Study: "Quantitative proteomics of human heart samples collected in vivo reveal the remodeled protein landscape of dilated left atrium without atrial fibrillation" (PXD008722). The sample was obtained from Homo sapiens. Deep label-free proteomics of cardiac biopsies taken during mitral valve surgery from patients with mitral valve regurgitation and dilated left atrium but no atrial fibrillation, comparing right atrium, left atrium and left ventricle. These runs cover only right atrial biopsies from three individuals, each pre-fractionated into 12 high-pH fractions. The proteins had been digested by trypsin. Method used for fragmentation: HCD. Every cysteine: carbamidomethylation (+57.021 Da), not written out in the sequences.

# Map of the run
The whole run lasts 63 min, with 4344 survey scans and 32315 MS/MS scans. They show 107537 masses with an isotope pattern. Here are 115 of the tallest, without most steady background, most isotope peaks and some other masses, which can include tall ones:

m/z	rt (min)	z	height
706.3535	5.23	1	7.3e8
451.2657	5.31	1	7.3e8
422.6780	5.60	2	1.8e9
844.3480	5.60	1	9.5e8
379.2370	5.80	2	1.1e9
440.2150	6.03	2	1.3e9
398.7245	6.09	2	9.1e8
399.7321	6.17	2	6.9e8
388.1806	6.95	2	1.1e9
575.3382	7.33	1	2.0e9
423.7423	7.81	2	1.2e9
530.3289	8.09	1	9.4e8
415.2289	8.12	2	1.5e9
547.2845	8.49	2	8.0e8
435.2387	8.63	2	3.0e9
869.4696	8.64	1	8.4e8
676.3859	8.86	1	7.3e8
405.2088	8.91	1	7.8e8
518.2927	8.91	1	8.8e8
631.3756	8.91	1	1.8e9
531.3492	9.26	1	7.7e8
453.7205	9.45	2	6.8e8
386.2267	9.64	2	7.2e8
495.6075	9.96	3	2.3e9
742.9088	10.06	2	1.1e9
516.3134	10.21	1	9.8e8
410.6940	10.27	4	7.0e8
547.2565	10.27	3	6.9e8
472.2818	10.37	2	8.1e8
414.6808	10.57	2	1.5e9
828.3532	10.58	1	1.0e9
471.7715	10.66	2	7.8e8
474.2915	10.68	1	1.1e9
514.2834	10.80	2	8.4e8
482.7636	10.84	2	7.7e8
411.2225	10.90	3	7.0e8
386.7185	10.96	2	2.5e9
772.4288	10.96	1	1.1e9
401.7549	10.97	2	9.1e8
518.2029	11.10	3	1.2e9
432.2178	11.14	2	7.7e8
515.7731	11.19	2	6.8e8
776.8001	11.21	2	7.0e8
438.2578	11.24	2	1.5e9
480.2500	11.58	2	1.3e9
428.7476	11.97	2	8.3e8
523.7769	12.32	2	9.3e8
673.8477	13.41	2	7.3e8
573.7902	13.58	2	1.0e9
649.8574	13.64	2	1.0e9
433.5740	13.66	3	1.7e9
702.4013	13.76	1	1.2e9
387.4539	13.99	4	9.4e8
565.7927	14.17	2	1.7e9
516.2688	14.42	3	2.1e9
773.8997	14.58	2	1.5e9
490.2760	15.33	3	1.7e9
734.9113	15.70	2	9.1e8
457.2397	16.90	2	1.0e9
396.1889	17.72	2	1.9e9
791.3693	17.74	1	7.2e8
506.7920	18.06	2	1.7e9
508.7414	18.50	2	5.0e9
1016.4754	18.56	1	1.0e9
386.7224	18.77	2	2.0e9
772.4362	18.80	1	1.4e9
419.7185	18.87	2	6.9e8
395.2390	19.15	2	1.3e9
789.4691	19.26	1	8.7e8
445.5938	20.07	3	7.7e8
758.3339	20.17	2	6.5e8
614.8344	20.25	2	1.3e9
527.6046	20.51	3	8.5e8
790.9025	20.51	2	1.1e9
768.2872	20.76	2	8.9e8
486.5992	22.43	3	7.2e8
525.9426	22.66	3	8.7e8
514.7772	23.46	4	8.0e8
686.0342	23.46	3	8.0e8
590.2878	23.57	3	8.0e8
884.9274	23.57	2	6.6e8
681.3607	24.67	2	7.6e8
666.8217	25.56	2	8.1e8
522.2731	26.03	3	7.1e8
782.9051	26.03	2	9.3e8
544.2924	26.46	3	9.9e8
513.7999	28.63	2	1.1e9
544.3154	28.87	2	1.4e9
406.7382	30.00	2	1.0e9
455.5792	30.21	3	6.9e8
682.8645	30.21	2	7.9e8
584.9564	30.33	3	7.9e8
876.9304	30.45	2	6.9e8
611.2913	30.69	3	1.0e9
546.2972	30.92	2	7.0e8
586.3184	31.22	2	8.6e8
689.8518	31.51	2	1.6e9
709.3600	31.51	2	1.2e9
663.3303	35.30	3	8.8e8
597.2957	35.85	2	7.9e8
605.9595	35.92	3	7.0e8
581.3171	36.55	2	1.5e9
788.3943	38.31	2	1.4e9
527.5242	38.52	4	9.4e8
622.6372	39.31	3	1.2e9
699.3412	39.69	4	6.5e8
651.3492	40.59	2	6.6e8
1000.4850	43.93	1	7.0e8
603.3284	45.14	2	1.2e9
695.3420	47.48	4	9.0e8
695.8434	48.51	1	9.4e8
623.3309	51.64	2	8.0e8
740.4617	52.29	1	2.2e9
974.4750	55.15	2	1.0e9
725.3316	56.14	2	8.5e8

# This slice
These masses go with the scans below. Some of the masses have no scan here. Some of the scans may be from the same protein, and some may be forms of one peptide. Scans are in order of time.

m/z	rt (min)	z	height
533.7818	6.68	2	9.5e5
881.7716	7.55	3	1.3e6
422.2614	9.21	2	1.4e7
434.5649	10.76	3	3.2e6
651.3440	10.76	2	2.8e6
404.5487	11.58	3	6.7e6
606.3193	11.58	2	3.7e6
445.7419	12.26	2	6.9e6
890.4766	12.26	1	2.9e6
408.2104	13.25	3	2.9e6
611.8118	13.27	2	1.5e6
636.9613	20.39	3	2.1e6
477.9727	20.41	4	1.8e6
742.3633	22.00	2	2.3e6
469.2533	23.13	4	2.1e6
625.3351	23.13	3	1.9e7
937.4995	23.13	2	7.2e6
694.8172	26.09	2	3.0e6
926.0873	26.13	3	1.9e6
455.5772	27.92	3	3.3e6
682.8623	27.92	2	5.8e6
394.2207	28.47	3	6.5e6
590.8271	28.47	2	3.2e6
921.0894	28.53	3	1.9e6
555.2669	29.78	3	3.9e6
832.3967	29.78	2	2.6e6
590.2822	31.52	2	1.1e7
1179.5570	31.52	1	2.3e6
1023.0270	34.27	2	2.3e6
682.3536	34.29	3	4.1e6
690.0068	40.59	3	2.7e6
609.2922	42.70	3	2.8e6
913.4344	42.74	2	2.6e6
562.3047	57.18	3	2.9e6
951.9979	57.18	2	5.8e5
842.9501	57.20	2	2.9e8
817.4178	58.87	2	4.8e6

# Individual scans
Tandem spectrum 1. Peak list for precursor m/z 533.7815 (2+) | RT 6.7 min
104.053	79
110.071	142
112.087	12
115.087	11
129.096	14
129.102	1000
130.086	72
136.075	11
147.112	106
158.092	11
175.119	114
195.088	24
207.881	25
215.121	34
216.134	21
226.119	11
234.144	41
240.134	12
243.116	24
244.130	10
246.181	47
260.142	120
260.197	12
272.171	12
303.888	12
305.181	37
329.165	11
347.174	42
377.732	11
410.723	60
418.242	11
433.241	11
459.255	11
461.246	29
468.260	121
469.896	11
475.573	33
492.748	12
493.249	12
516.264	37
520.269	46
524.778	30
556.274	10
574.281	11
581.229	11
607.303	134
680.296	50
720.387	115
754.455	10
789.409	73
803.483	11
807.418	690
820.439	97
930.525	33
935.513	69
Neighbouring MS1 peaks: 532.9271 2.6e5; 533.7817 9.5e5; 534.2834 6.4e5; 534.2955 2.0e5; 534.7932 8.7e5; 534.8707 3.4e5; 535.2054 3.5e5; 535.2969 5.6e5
Labelled peaks:
y1-H2O 129.10
y8 807.42
y6 607.30
y9++ 468.26
b2 260.14
y7 720.39
y1 147.11
M immonium 104.05
y8-H2O 789.41
y1-NH3 130.09
y9 935.51
y5 520.27
b3 347.17
y2 234.14
y3 305.18
p-H2O++ 524.78
b2-NH3 243.12
y2-H2O 216.13
b3-H2O 329.17
y4 433.24
y9-H2O++ 459.26
Best candidate: MKSLSSQASK (99%)

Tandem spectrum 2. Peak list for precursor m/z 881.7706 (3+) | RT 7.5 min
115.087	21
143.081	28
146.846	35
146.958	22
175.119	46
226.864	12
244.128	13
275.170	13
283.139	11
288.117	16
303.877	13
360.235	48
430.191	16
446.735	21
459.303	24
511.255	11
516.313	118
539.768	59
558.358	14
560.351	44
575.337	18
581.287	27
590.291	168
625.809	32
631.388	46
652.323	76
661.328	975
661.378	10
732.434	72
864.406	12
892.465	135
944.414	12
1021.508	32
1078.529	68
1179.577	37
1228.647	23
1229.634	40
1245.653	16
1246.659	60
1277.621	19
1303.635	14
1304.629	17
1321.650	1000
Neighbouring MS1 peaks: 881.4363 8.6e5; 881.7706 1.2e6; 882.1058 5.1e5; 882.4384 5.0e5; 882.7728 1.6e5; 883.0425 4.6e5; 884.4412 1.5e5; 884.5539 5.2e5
Labelled peaks: nothing assigned
Best candidate: unidentified

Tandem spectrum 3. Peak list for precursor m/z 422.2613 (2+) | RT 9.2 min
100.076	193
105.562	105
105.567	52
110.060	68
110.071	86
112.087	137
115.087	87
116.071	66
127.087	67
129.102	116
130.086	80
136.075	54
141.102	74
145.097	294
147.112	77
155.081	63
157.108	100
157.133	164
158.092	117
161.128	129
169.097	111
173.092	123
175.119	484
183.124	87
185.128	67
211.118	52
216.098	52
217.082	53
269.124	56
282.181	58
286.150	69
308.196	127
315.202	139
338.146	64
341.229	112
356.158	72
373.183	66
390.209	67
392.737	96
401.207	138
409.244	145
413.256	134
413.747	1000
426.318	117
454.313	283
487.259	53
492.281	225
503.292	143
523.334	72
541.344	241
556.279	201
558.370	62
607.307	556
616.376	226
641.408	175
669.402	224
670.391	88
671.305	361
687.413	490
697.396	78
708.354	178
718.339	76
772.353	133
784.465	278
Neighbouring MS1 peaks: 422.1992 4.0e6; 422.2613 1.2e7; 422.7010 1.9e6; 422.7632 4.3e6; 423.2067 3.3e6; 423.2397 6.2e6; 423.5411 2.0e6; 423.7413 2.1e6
Labelled peaks:
p-NH3++ 413.75
y6 687.41
y1 175.12
b4 454.31
b5 541.34
y5 616.38
b6 669.40
a6 641.41
y4 503.29
R-NH3 immonium 112.09
p-H2O++ 413.26
y1-NH3 158.09
a4 426.32
b3 341.23
y1-H2O 157.11
y6-NH3 670.39
b5-H2O 523.33
y2-NH3 286.15
y3 390.21
y3-NH3 373.18
b2-NH3 211.12
Best candidate: RALLSQR (99%)

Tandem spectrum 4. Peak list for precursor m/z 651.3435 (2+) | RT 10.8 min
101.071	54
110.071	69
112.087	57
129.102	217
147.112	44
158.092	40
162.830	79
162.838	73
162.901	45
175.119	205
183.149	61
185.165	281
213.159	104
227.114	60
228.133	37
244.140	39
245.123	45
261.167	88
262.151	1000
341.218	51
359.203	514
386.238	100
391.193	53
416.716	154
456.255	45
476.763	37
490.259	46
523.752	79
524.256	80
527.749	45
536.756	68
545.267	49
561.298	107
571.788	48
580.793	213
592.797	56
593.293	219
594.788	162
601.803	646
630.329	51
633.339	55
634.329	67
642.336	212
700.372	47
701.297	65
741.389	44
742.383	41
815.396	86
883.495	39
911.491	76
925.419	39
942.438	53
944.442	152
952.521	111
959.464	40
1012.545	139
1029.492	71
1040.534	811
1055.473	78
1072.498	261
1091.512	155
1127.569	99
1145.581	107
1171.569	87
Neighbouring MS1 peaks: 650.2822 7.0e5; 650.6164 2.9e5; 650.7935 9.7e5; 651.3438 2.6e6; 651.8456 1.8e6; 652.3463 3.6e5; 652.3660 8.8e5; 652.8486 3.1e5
Labelled peaks:
y2 262.15
b9 1040.53
y6++ 359.20
a2 185.17
y9-NH3 1072.50
p-H2O++ 642.34
y1 175.12
y7++ 416.72
y8-NH3 944.44
a9 1012.55
y5 561.30
b2 213.16
b10 1127.57
y10-NH3 1171.57
y7-NH3 815.40
b8 911.49
y9-NH3++ 536.76
R-NH3 immonium 112.09
Q immonium 101.07
y3 391.19
b3 341.22
y9++ 545.27
y6-NH3 700.37
y4 490.26
y2-NH3 245.12
b8++ 456.26
b6 741.39
y1-NH3 158.09
a8 883.50
y2-H2O 244.14
int(VQ) 228.13
Best candidate: IVQEDRAVESR (99%)

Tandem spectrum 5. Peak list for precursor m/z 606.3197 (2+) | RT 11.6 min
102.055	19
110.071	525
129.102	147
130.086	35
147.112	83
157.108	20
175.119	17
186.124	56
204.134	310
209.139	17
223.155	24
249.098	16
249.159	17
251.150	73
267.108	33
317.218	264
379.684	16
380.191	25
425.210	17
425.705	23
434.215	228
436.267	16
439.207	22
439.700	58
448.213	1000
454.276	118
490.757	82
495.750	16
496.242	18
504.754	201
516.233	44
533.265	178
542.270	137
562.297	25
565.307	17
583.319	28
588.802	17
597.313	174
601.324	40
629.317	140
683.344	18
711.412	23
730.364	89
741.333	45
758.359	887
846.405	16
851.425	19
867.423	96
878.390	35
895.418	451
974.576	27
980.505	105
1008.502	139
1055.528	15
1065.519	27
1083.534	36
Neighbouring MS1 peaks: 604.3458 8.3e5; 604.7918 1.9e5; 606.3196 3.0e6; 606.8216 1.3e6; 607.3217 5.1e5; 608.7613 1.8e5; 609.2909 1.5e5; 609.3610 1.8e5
Labelled peaks:
b7++ 448.21
b6 758.36
H immonium 110.07
b7 895.42
y2 204.13
y3 317.22
b8++ 504.75
b9++ 533.27
p-H2O++ 597.31
y1-H2O 129.10
b5 629.32
b8 1008.50
y4 454.28
a8 980.51
a7 867.42
a6 730.36
y1 147.11
int(HL) 251.15
b7-NH3++ 439.70
y2-H2O 186.12
b6-NH3 741.33
b4 516.23
a5 601.32
y1-NH3 130.09
b7-NH3 878.39
int(EH) 267.11
y5 583.32
b9 1065.52
int(LEH) 380.19
int(HL-CO) 223.16
b7-H2O++ 439.21
E immonium 102.06
b8-NH3++ 496.24
y5-H2O 565.31
y4-H2O 436.27
int(EH-H2O) 249.10
b8-H2O++ 495.75
b6++ 379.68
y9 1055.53
Best candidate: RCQALEHLGK (99%)

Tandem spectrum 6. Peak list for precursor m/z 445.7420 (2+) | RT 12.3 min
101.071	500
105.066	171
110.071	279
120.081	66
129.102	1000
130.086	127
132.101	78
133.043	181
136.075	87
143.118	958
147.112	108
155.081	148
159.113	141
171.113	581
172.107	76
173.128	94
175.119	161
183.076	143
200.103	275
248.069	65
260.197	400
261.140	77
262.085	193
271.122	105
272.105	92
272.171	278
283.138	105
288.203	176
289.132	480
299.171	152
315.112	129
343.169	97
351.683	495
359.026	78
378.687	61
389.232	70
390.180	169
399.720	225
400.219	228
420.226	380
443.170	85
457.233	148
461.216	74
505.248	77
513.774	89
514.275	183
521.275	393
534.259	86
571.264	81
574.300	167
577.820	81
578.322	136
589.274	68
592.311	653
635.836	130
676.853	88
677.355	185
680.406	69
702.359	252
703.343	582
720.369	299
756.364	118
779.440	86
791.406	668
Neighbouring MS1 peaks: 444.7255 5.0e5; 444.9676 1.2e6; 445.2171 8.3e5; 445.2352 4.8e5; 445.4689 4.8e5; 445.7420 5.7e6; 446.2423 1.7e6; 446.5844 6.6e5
Labelled peaks:
a2 143.12
y7 791.41
y5 592.31
y6-NH3 703.34
b2 171.11
Q immonium 101.07
y6-H2O++ 351.68
int(CK) 289.13
y2 260.20
y4 521.28
y3 420.23
y6 720.37
int(AQ) 200.10
y6-H2O 702.36
int(TC) 262.09
C(cam) immonium 133.04
int(TCK) 390.18
y5-H2O 574.30
b3 299.17
y1 132.10
y4++ 261.14
int(AQ-CO) 172.11
int(ATCK) 461.22
Best candidate: VAQATCKL (99%)

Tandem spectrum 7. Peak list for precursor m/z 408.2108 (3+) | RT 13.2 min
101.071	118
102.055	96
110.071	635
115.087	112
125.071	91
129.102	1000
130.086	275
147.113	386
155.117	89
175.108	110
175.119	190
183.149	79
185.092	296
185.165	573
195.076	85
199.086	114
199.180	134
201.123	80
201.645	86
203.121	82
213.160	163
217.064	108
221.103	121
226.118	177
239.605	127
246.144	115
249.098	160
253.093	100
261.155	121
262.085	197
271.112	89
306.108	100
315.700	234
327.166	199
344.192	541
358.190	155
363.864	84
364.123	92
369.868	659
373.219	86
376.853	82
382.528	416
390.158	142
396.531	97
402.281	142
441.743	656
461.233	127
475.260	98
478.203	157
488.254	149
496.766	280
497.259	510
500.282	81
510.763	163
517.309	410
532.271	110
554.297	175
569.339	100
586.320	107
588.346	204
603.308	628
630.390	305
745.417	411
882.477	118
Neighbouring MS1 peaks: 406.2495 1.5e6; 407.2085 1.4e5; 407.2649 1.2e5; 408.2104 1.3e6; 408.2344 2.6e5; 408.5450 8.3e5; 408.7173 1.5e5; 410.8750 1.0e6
Labelled peaks:
y1-H2O 129.10
y9+++ 369.87
y7++ 441.74
H immonium 110.07
y8-NH3++ 497.26
y6 745.42
y4 517.31
y1 147.11
y5 630.39
a2 185.09
y8-H2O++ 496.77
y1-NH3 130.09
y5++ 315.70
y9++ 554.30
b4 478.20
y3 402.28
b4++ 239.61
Q immonium 101.07
y7 882.48
y3++ 201.65
b2-H2O 195.08
y4-NH3 500.28
Best candidate: DPQHDLDRVK (99%)

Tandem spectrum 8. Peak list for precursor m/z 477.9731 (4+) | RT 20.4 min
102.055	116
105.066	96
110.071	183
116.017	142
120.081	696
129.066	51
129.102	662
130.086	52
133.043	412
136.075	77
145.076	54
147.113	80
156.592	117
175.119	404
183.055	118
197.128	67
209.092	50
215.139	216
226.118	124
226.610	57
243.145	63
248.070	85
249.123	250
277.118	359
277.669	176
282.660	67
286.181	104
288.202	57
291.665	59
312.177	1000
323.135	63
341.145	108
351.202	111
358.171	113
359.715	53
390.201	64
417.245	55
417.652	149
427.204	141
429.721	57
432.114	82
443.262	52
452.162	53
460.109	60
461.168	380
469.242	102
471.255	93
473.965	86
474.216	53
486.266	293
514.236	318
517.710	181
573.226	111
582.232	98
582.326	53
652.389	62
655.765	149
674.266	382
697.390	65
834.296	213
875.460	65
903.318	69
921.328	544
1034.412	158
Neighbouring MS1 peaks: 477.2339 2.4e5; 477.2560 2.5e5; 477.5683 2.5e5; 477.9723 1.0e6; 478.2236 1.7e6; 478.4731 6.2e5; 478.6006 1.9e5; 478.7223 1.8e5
Labelled peaks:
y2 312.18
F immonium 120.08
y7 921.33
C(cam) immonium 133.04
y1 175.12
y5 674.27
y7++ 461.17
int(FE) 277.12
y4 514.24
b4 486.27
int(FE-CO) 249.12
y6 834.30
H immonium 110.07
y8++ 517.71
y8 1034.41
y10++ 655.77
y6++ 417.65
y3 427.20
b2-H2O 226.12
y2++ 156.59
E immonium 102.06
b3 358.17
y9-H2O++ 573.23
b3-NH3 341.15
b4-NH3 469.24
y9++ 582.23
int(DNKI) 471.26
int(SC) 248.07
y7-H2O 903.32
b7 875.46
int(IFE) 390.20
int(NK) 243.15
b5-NH3++ 291.67
b7-NH3++ 429.72
b5-NH3 582.33
y7-H2O++ 452.16
Best candidate: KDNKIFEISCCSDHR (99%)

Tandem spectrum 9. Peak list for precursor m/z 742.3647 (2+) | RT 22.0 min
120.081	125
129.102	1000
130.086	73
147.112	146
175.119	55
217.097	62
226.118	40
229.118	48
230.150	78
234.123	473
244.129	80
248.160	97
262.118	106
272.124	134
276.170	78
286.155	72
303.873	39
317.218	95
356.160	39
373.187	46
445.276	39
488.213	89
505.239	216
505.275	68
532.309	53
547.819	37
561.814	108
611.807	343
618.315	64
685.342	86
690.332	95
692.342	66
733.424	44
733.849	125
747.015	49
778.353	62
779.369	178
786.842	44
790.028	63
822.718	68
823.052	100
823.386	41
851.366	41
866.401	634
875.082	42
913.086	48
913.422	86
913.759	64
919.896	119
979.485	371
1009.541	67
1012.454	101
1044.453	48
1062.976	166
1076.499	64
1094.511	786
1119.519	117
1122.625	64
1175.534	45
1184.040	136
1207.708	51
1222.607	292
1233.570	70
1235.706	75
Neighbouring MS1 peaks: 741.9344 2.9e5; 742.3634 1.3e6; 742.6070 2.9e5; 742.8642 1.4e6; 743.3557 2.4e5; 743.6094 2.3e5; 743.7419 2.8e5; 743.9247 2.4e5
Labelled peaks:
y1-H2O 129.10
y10 1094.51
y8 866.40
a2 234.12
y9 979.49
y11++ 611.81
y11 1222.61
b4 505.24
y7 779.37
y1 147.11
F immonium 120.08
p-NH3++ 733.85
b2 262.12
y3 317.22
b4-NH3 488.21
y12++ 685.34
int(KD) 244.13
int(FK) 276.17
y1-NH3 130.09
y6 692.34
y10-H2O 1076.50
y5 532.31
int(DI) 229.12
b3-NH3 373.19
y4 445.28
Best candidate: NFKDISSCSQGIK (99%)

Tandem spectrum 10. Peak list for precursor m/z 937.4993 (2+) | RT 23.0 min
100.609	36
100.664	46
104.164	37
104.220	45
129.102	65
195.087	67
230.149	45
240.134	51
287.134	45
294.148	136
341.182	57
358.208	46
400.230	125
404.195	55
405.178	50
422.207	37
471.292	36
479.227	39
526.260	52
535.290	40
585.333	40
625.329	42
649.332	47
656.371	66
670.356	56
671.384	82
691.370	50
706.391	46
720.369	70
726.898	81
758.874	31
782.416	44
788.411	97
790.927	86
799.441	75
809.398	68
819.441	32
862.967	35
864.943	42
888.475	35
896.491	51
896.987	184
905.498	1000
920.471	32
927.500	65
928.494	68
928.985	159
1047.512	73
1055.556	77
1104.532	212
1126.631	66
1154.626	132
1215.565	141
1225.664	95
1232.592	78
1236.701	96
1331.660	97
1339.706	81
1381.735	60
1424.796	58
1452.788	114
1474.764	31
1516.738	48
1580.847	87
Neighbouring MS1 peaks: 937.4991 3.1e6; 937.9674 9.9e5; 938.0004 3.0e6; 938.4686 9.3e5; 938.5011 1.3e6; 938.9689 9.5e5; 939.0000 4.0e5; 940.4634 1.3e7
Labelled peaks:
p-CH4SO++ 905.50
p-NH3++ 928.99
y2 294.15
b10 1154.63
b3 400.23
b13 1452.79
b11 1225.66
b14 1580.85
b14++ 790.93
b6 671.38
b13++ 726.90
b12 1339.71
b9 1055.56
b7 799.44
y6 720.37
p-H2O++ 928.49
a10 1126.63
y6-CH4SO 656.37
b8 927.50
y1-H2O 129.10
a13 1424.80
b12++ 670.36
y3-H2O 404.20
y3-NH3 405.18
y5 649.33
y3-CH4SO 358.21
y2-CH4SO 230.15
b7-NH3 782.42
y4 535.29
y5-CH4SO 585.33
y3 422.21
y4-CH4SO 471.29
y7 819.44
y13 1474.76
Best candidate: RKDSAIQQQVANLQM[Oxidation]K (99%)
Likely co-fragmented peptide: GTVTGQVQGPEDKVNSMK [z=2] - y4 479.23, y6 706.39, y9 1047.51, y10 1104.53, y11 1232.59, y12 1331.66, y14 1516.74

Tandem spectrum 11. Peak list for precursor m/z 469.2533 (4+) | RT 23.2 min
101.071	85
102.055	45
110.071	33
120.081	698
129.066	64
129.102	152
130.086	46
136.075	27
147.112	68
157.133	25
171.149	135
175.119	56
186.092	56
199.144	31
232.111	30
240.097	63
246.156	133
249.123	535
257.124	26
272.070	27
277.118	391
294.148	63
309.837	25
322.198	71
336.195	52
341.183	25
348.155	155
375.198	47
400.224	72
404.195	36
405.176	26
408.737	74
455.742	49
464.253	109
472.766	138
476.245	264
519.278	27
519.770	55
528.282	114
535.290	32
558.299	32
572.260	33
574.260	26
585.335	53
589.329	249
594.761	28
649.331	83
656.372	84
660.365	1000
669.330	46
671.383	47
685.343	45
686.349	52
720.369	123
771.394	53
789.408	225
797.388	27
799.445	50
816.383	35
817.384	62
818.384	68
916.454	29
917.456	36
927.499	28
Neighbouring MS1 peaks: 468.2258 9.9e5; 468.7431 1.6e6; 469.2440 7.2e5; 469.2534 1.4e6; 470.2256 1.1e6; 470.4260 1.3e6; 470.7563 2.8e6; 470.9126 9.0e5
The same neutral mass as scan 10, at another charge and at about the same time. The peaks in common include that scan's b6, b7, b8, y2, y4, y5 and y6.
Labelled peaks:
y2-NH3 277.12
y1-H2O 129.10
y6 720.37
b9++ 528.28
b8++ 464.25
Q immonium 101.07
y6-CH4SO 656.37
y5 649.33
y1 147.11
y2 294.15
b9-NH3++ 519.77
y5-CH4SO 585.34
b6++ 336.20
b7 799.45
b8-NH3++ 455.74
b6 671.38
y1-NH3 130.09
y3-H2O 404.20
y4 535.29
b5 558.30
b8 927.50
b9-H2O++ 519.28
y3-NH3 405.18
b8+++ 309.84
Best candidate: RKDSAIQQQVANLQM[Oxidation]K (99%)
Likely co-fragmented peptide: FEALTEAR [z=2] - y1 175.12, y2 246.16, b3 348.16, y3 375.20, y4 476.25, y5 589.33, y6 660.37, y7 789.41

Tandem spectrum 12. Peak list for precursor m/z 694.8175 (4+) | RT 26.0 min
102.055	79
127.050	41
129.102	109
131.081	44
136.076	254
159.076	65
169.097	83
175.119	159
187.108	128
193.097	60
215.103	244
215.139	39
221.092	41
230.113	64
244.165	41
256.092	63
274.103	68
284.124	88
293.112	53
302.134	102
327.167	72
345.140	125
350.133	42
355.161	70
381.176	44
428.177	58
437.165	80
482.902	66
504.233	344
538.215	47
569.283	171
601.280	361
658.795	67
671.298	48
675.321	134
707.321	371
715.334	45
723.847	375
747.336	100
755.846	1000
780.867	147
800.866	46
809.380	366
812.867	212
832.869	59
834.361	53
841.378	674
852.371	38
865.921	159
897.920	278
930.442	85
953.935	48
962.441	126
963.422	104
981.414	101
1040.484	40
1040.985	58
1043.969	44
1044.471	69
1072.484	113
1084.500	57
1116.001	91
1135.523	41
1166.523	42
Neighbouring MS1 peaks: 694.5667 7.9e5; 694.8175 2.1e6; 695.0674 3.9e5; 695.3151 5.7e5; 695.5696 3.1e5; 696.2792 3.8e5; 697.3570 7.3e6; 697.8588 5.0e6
Labelled peaks:
y12++ 755.85
y14++ 841.38
y12-CH4SO++ 723.85
y11++ 707.32
y14-CH4SO++ 809.38
y9++ 601.28
y12+++ 504.23
y15++ 897.92
Y immonium 136.08
b2 215.10
y13++ 812.87
y9-CH4SO++ 569.28
y1 175.12
y15-CH4SO++ 865.92
y13-CH4SO++ 780.87
y11-CH4SO++ 675.32
a2 187.11
y16++ 962.44
int(DSAA) 345.14
y18++ 1072.48
b3 302.13
b10 981.41
y12-NH3++ 747.34
y19++ 1116.00
b3-H2O 284.12
y16-CH4SO++ 930.44
int(SGYE) 437.17
E immonium 102.06
b4-H2O 355.16
y17++ 13C 1044.47
int(DSA) 274.10
y10++ 658.80
int(SA) 159.08
int(SAA) 230.11
int(DSA-H2O) 256.09
int(GY-CO) 193.10
y14-NH3++ 832.87
y18-CH4SO++ 13C 1040.99
int(YE) 293.11
b9-H2O 834.36
b8-H2O 671.30
y16-NH3++ 953.94
int(SA-CO) 131.08
y17++ 1043.97
y20++ 1166.52
int(GYE) 350.13
int(GY) 221.09
y18-CH4SO++ 1040.48
b9 852.37
Best candidate: VDSAATSGYEIGNPPDYRGQSCM[Oxidation]KR as its M+1 isotope (99%)

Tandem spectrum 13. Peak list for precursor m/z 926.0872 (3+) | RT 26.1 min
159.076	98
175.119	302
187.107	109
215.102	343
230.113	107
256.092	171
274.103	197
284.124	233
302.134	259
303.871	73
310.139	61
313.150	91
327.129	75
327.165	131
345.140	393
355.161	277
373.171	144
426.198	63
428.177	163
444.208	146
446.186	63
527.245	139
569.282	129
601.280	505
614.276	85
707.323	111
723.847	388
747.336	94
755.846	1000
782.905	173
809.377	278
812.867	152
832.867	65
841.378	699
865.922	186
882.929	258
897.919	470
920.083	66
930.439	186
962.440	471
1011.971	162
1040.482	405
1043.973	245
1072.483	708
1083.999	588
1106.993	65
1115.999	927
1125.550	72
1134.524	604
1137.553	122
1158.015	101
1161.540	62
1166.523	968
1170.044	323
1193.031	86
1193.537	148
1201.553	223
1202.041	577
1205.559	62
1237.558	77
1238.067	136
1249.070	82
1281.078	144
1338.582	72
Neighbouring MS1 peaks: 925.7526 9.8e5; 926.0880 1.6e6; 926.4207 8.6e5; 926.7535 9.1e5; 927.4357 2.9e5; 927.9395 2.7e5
Labelled peaks:
y12++ 755.85
y20++ 1166.52
y19++ 1116.00
y18++ 1072.48
y14++ 841.38
y20-CH4SO++ 1134.52
y19-CH4SO++ 1084.00
y21++ 1202.04
y9++ 601.28
y16++ 962.44
y15++ 897.92
y18-CH4SO++ 1040.48
int(DSAA) 345.14
y12-CH4SO++ 723.85
b2 215.10
y21-CH4SO++ 1170.04
y1 175.12
y14-CH4SO++ 809.38
b4-H2O 355.16
b3 302.13
y17++ 1043.97
b3-H2O 284.12
y9 1201.55
int(DSA) 274.10
y16-CH4SO++ 930.44
y15-CH4SO++ 865.92
int(DSA-H2O) 256.09
y17-CH4SO++ 1011.97
y13++ 812.87
y21-NH3++ 1193.54
b5 444.21
b4 373.17
y23++ 1281.08
b6-H2O 527.25
y22++ 13C 1238.07
y9-CH4SO++ 569.28
y9-CH4SO 1137.55
y11++ 707.32
a2 187.11
int(SAA) 230.11
y20-NH3++ 1158.02
int(SA) 159.08
y12-NH3++ 747.34
y21-H2O++ 1193.03
b7-H2O 614.28
y23-CH4SO++ 1249.07
y22++ 1237.56
y24++ 1338.58
p-NH3+++ 920.08
y14-NH3++ 832.87
y19-H2O++ 1106.99
b5-H2O 426.20
y22-CH4SO++ 1205.56
int(PPD) 310.14
Best candidate: VDSAATSGYEIGNPPDYRGQSCM[Oxidation]KR as its M+1 isotope (99%)

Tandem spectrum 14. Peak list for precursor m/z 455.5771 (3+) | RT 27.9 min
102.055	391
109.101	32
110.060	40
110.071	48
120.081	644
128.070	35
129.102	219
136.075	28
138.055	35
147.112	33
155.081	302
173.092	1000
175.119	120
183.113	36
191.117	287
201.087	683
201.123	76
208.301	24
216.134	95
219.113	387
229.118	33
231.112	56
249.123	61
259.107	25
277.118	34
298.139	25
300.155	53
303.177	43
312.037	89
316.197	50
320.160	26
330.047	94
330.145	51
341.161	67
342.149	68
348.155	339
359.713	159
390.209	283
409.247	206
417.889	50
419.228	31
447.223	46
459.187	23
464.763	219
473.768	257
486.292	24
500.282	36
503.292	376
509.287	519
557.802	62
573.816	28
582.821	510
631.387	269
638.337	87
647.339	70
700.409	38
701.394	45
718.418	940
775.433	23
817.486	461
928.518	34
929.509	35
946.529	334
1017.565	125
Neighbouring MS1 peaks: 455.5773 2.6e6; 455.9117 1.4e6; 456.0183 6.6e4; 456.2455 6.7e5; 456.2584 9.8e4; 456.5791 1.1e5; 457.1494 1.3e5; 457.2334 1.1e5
Labelled peaks:
F immonium 120.08
y8++ 509.29
E immonium 102.06
b2 219.11
b3 348.16
a2 191.12
y5 631.39
y1-H2O 129.10
y8 1017.57
y2-H2O 216.13
y10-H2O++ 638.34
y10++ 647.34
b3-H2O 330.15
y5++ 316.20
y8-H2O++ 500.28
y1 147.11
a3 320.16
b4-H2O 459.19
Best candidate: AFQ[Deamidated]EKEQLRSK (98%)

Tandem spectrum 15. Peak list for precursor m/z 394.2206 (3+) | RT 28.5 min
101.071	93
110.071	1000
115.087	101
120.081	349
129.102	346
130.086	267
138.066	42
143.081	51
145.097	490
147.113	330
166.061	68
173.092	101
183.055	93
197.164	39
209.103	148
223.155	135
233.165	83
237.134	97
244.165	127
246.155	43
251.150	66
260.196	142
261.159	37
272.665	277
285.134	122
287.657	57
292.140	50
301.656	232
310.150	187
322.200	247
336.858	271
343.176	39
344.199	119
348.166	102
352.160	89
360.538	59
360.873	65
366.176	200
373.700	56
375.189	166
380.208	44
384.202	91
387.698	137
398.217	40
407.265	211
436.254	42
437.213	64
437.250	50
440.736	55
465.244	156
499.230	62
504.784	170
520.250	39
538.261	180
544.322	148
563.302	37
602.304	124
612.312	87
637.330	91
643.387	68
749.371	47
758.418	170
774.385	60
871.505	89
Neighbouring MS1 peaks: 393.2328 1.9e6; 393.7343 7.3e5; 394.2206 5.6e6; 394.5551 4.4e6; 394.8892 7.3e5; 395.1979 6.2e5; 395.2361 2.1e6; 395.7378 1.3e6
Labelled peaks:
H immonium 110.07
a2 145.10
F immonium 120.08
y1-H2O 129.10
y1 147.11
y4++ 272.67
y8+++ 336.86
y1-NH3 130.09
y5++ 322.20
y3 407.27
int(HID) 366.18
b3 310.15
b5 538.26
y8++ 504.78
y6 758.42
int(HIDV) 465.24
y4 544.32
int(AH) 209.10
y2 260.20
b7++ 387.70
int(HI-CO) 223.16
int(HF) 285.13
b2 173.09
int(VH) 237.13
b6 637.33
int(VHF) 384.20
y7 871.51
int(DVH) 352.16
int(FL-CO) 233.17
y5 643.39
int(HI) 251.15
y9+++ 13C 360.87
int(AHID) 437.21
int(DVHF) 499.23
b7 774.39
y9+++ 360.54
b3-H2O 292.14
y7++ 436.25
int(HFL) 398.22
b5-H2O 520.25
int(FL) 261.16
Best candidate: TAHIDVHFLK (99%)

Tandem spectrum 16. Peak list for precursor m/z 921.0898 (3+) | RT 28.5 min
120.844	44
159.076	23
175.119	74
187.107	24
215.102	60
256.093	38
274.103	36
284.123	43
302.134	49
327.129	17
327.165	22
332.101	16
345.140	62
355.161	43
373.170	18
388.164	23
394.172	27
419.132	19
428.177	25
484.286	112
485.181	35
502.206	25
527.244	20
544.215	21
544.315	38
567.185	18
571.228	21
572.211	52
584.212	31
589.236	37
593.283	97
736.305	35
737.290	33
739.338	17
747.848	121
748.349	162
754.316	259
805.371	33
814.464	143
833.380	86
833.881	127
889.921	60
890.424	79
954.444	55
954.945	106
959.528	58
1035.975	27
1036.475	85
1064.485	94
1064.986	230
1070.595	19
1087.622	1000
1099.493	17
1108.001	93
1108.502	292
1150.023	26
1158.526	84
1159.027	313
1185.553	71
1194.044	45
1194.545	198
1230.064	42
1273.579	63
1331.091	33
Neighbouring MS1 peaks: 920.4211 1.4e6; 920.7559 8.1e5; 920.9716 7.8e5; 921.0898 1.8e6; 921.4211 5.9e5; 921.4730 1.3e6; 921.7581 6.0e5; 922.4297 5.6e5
Labelled peaks:
y20++ 13C 1159.03
y19++ 13C 1108.50
y18++ 13C 1064.99
y21++ 13C 1194.55
y12++ 13C 748.35
y14++ 13C 833.88
y12++ 747.85
y16++ 13C 954.95
y9++ 593.28
y18++ 1064.49
y19++ 1108.00
y14++ 833.38
y17++ 13C 1036.48
y20++ 1158.53
y15++ 13C 890.42
y1 175.12
y9 1185.55
int(DSAA) 345.14
y15++ 889.92
b2 215.10
y16++ 954.44
b3 302.13
y21++ 1194.04
b4-H2O 355.16
b3-H2O 284.12
int(DSA-H2O) 256.09
int(DSA) 274.10
y17++ 1035.98
a2 187.11
b6-H2O 527.24
b4 373.17
y19-NH3++ 1099.49
y12-NH3++ 739.34
Best candidate: VDSAATSGYEIGNPPDYRGQSCMKR as its M+2 isotope (99%)

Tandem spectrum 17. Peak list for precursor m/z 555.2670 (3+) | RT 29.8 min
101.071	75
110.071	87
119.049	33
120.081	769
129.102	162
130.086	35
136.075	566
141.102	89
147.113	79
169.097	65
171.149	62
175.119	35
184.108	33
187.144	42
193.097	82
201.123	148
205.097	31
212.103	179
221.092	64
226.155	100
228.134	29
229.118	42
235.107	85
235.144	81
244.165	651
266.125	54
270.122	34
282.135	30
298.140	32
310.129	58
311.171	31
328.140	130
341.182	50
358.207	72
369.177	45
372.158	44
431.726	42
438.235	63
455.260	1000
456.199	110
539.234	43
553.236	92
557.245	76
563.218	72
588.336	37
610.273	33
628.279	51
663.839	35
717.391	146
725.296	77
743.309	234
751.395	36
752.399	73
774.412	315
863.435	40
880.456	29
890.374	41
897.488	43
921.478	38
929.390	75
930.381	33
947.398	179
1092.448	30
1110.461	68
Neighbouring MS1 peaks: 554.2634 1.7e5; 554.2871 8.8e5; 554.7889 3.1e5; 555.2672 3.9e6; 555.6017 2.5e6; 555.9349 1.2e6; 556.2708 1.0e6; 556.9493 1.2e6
Labelled peaks:
y4 455.26
F immonium 120.08
y2 244.17
Y immonium 136.08
y7 774.41
b6 743.31
int(PN) 212.10
b8 947.40
y1-H2O 129.10
y6 717.39
b2 328.14
b3 456.20
y2-H2O 226.16
H immonium 110.07
int(GY-CO) 193.10
y1 147.11
b6-H2O 725.30
b4 557.25
Q immonium 101.07
b8-H2O 929.39
y3 358.21
b9 1110.46
int(GY) 221.09
y4-NH3 438.24
b2-H2O 310.13
int(HQ) 266.13
b5 628.28
y3-NH3 341.18
b6++ 372.16
b4-H2O 539.23
b7 890.37
y8 921.48
y1-NH3 130.09
b4-H2O++ 270.12
int(PN-CO) 184.11
b5-H2O 610.27
int(FG) 205.10
int(VPN) 311.17
b9-H2O 1092.45
y4++ 228.13
Best candidate: W[Trp->Kynurenin]HQTADFGYVPNPK (85%); or HW[Trp->Kynurenin]QTADFGYVPNPK (5%)
The order of two neighbouring residues is in doubt.

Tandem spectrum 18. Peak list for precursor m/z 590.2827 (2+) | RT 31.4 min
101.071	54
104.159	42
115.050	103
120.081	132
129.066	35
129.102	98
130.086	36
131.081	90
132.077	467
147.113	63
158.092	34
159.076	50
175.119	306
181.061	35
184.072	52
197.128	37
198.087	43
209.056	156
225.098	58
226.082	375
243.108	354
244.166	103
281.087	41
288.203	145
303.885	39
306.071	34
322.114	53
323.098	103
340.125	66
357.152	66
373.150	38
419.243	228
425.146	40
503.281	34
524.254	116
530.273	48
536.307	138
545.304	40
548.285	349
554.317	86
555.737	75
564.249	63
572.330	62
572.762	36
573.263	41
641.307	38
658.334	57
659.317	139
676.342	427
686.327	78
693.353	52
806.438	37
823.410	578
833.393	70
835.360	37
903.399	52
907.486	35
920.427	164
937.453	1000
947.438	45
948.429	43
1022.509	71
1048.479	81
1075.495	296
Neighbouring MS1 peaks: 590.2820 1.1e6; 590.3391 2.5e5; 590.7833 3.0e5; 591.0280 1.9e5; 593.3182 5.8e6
Labelled peaks:
y7 937.45
y6 823.41
y5 676.34
b2-NH3 226.08
b2 243.11
y4 548.29
y1 175.12
y3 419.24
y7-NH3 920.43
y2 288.20
y5-NH3 659.32
F immonium 120.08
y8-H2O++ 524.25
y8-NH3 1048.48
b3 357.15
b3-NH3 340.13
b2-H2O 225.10
y5-H2O 658.33
Q immonium 101.07
y4-H2O 530.27
y1-NH3 158.09
Best candidate: NQNFQEMLR (99%)

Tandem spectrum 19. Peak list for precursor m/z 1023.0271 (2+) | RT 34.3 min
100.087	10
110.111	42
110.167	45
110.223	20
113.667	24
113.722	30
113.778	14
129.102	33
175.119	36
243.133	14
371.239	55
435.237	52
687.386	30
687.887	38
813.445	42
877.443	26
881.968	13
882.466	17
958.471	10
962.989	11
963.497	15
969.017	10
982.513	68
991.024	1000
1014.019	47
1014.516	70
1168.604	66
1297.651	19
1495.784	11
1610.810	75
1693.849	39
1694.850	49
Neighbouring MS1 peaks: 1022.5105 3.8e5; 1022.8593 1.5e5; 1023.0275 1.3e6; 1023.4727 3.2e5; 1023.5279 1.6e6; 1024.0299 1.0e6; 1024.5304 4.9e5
Labelled peaks:
p-CH4SO++ 991.02
b14 1610.81
p-NH3++ 1014.52
b10 1168.60
y3-CH4SO 371.24
y3 435.24
p-H2O++ 1014.02
y7-CH4SO 813.45
y1 175.12
y7 877.44
b11 1297.65
b13 1495.78
Best candidate: RLQQTQAQVDEVVDIM[Oxidation]R (90%)

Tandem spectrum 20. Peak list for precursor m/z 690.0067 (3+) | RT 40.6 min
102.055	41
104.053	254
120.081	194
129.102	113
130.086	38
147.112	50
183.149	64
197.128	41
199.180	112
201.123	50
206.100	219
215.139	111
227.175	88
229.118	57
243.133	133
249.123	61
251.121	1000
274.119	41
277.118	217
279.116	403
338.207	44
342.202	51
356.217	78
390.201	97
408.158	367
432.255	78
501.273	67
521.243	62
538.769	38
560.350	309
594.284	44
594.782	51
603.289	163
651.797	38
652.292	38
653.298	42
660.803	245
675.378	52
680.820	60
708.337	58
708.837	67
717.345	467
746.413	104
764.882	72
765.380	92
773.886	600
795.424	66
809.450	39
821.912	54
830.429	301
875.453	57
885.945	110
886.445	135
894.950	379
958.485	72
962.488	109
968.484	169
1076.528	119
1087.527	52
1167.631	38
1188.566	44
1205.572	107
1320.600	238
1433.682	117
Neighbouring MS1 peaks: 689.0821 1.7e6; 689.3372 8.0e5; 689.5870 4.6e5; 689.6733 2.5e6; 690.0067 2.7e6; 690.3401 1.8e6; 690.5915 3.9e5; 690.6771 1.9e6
Labelled peaks:
a2 251.12
y13++ 773.89
y12++ 717.35
b2 279.12
y15++ 894.95
b3 408.16
y4 560.35
y14++ 830.43
M immonium 104.05
y11++ 660.80
y11 1320.60
int(FE) 277.12
F immonium 120.08
y16++ 968.48
y10++ 603.29
y15-NH3++ 886.45
int(EI) 243.13
y9 1076.53
y12 1433.68
y1-H2O 129.10
int(IL-CO) 199.18
int(EI-CO) 215.14
y15-H2O++ 885.95
y8 962.49
y10 1205.57
y6 746.41
int(FEI) 390.20
y13-NH3++ 765.38
int(IL) 227.18
int(EIL) 356.22
y3 432.26
y13-H2O++ 764.88
y12-NH3++ 708.84
b4 521.24
int(FE-CO) 249.12
y12-H2O++ 708.34
int(LD) 229.12
y7 875.45
y14-NH3++ 821.91
y5 675.38
y10-NH3++ 594.78
int(LLD) 342.20
y1 147.11
int(LD-CO) 201.12
int(EIL-H2O) 338.21
y10-H2O++ 594.28
E immonium 102.06
y1-NH3 130.09
y11-NH3++ 652.29
y9++ 538.77
y11-H2O++ 651.80
Best candidate: MFEILLDENSEADKREK as its M+1 isotope (99%)

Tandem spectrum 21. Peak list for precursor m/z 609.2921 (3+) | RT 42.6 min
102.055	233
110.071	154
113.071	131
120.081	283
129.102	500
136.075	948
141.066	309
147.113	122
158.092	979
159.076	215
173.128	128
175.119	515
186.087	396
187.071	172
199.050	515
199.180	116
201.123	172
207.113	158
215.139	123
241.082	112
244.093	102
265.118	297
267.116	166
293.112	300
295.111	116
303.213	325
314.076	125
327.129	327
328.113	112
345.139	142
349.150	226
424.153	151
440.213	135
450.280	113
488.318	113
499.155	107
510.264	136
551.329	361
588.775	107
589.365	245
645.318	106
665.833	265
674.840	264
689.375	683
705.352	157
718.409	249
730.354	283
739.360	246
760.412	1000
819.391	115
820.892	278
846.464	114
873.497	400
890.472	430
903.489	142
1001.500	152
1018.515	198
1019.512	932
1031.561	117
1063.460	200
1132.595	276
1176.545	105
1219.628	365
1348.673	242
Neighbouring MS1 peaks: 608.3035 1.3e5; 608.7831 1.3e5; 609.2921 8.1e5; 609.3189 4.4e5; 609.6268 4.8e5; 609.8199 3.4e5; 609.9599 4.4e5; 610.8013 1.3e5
Labelled peaks:
y1-NH3 158.09
y1 175.12
y2 303.21
F immonium 120.08
E immonium 102.06
y9 1063.46
a2 267.12
y6 705.35
b3 424.15
b2 295.11
y7 819.39
y10++ 588.78
y11++ 645.32
y10 1176.55
Best candidate: M[Oxidation]FEILLDENSEADKR (99%)

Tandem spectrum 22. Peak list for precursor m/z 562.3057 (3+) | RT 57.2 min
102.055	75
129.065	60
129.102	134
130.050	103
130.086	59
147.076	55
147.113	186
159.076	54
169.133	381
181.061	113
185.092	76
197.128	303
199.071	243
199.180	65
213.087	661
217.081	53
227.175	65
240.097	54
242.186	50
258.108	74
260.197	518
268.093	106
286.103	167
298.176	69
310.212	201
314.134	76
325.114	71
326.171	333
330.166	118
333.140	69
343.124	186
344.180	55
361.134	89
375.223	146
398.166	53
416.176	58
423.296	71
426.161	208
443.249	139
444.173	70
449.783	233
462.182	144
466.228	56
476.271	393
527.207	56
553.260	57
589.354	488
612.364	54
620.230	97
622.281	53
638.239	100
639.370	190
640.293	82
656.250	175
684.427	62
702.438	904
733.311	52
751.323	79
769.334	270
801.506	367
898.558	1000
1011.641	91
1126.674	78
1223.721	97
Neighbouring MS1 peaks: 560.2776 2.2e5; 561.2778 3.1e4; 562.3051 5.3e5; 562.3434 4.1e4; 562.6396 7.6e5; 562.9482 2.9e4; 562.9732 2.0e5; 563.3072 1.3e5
Labelled peaks:
y8 898.56
y6 702.44
int(PD) 213.09
y2 260.20
y5 589.35
y4 476.27
int(PV-CO) 169.13
y7 801.51
int(PDL) 326.17
int(PV) 197.13
b8-H2O 769.33
b2-H2O 199.07
y8++ 449.78
int(LPV) 310.21
int(PVLLTD) 639.37
y1 147.11
b4-H2O 343.12
b7-H2O 656.25
b3-H2O 286.10
y3 375.22
b5 462.18
int(LLTD) 443.25
y1-H2O 129.10
int(LTD) 330.17
b1 130.05
y11 1223.72
y9 1011.64
b4 361.13
y10 1126.67
int(PD-CO) 185.09
int(TPD) 314.13
a1 102.06
int(LPVL) 423.30
b5-H2O 444.17
a4 333.14
int(LL) 227.18
int(LL-CO) 199.18
y6-H2O 684.43
y1-NH3 130.09
int(GT) 159.08
y11++ 612.36
b2 217.08
y2-H2O 242.19
Best candidate: [Acetyl]-SSSGTPDLPVLLTDLK (99%)

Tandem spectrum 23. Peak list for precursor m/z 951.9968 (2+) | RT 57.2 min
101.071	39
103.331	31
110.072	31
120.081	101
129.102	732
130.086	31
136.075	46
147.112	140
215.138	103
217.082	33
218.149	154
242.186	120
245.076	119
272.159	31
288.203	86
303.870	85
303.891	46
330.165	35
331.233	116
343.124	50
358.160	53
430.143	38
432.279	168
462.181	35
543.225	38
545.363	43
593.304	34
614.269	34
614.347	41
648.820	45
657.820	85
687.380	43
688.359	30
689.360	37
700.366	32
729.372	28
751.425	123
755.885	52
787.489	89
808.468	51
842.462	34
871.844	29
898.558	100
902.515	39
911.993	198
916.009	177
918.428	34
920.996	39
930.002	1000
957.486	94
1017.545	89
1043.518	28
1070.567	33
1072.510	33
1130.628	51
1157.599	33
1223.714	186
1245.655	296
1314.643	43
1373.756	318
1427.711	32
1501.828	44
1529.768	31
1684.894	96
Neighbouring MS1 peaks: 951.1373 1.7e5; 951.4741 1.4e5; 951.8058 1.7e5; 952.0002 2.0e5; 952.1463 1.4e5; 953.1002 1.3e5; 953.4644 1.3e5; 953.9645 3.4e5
Labelled peaks: nothing assigned
Best candidate: none found

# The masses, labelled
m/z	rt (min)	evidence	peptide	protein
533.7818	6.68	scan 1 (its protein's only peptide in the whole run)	MKSLSSQASK	FN3K (rests on one peptide)
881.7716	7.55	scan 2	unassigned	-
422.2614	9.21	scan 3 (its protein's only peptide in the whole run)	RALLSQR	TECRL (rests on one peptide)
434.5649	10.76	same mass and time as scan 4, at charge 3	IVQEDRAVESR	DYNC1H1
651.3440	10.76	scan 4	IVQEDRAVESR	DYNC1H1
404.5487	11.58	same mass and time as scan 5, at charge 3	RCQALEHLGK	UNC45B
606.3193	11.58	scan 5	RCQALEHLGK	UNC45B
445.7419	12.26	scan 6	VAQATCKL	HMGCL
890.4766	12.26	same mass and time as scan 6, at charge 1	VAQATCKL	HMGCL
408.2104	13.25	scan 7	DPQHDLDRVK	UQCRFS1 (or a close relative)
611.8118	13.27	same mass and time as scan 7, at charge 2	DPQHDLDRVK	UQCRFS1 (or a close relative)
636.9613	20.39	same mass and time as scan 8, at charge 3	KDNKIFEISCCSDHR	SIAE
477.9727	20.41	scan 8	KDNKIFEISCCSDHR	SIAE
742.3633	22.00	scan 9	NFKDISSCSQGIK	TBC1D4
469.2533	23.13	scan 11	RKDSAIQQQVANLQM[Oxidation]K	DYNC1H1
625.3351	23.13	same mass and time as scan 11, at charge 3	RKDSAIQQQVANLQM[Oxidation]K	DYNC1H1
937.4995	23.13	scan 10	RKDSAIQQQVANLQM[Oxidation]K	DYNC1H1
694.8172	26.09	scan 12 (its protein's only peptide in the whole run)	VDSAATSGYEIGNPPDYRGQSCM[Oxidation]KR as its M+1 isotope	ACP1 (rests on one peptide)
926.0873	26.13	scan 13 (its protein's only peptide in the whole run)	VDSAATSGYEIGNPPDYRGQSCM[Oxidation]KR as its M+1 isotope	ACP1 (rests on one peptide)
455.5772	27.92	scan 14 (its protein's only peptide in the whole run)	AFQ[Deamidated]EKEQLRSK	KIF15 (rests on one peptide)
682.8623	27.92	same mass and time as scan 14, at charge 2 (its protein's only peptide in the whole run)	AFQ[Deamidated]EKEQLRSK	KIF15 (rests on one peptide)
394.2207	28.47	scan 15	TAHIDVHFLK	ITGA6
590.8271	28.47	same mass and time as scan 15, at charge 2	TAHIDVHFLK	ITGA6
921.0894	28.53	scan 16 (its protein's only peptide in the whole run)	VDSAATSGYEIGNPPDYRGQSCMKR as its M+2 isotope	ACP1 (rests on one peptide)
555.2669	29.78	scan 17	W[Trp->Kynurenin]HQTADFGYVPNPK	SIAE
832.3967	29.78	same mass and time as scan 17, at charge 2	W[Trp->Kynurenin]HQTADFGYVPNPK	SIAE
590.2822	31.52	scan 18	NQNFQEMLR	UNC45B
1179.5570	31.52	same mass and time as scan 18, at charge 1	NQNFQEMLR	UNC45B
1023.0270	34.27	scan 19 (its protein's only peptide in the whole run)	RLQQTQAQVDEVVDIM[Oxidation]R	VAMP2 (rests on one peptide)
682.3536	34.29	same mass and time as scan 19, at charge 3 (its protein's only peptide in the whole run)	RLQQTQAQVDEVVDIM[Oxidation]R	VAMP2 (rests on one peptide)
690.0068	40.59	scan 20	MFEILLDENSEADKREK as its M+1 isotope	UNC45B
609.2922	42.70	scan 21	M[Oxidation]FEILLDENSEADKR	UNC45B
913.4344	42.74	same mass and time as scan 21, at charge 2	M[Oxidation]FEILLDENSEADKR	UNC45B
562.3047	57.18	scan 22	[Acetyl]-SSSGTPDLPVLLTDLK	ALDH1A1
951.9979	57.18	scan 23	unassigned	-
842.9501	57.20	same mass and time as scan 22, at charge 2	[Acetyl]-SSSGTPDLPVLLTDLK	ALDH1A1
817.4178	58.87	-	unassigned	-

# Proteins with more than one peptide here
- Scans 4, 10 and 11: 2 peptides of Cytoplasmic dynein 1 heavy chain 1 (DYNC1H1, Q14204). These scans cover residues 1227-1253 of its 4646 residues.
- Scans 5, 18, 20 and 21: 4 peptides of Protein unc-45 homolog B (UNC45B, Q8IWX7). These scans cover residues 83-92, 110-118 and 141-157 of its 931 residues.
- Scans 8 and 17: 2 peptides of Sialate O-acetylesterase (SIAE, Q9HAT2). These scans cover residues 341-354 and 434-448 of its 523 residues.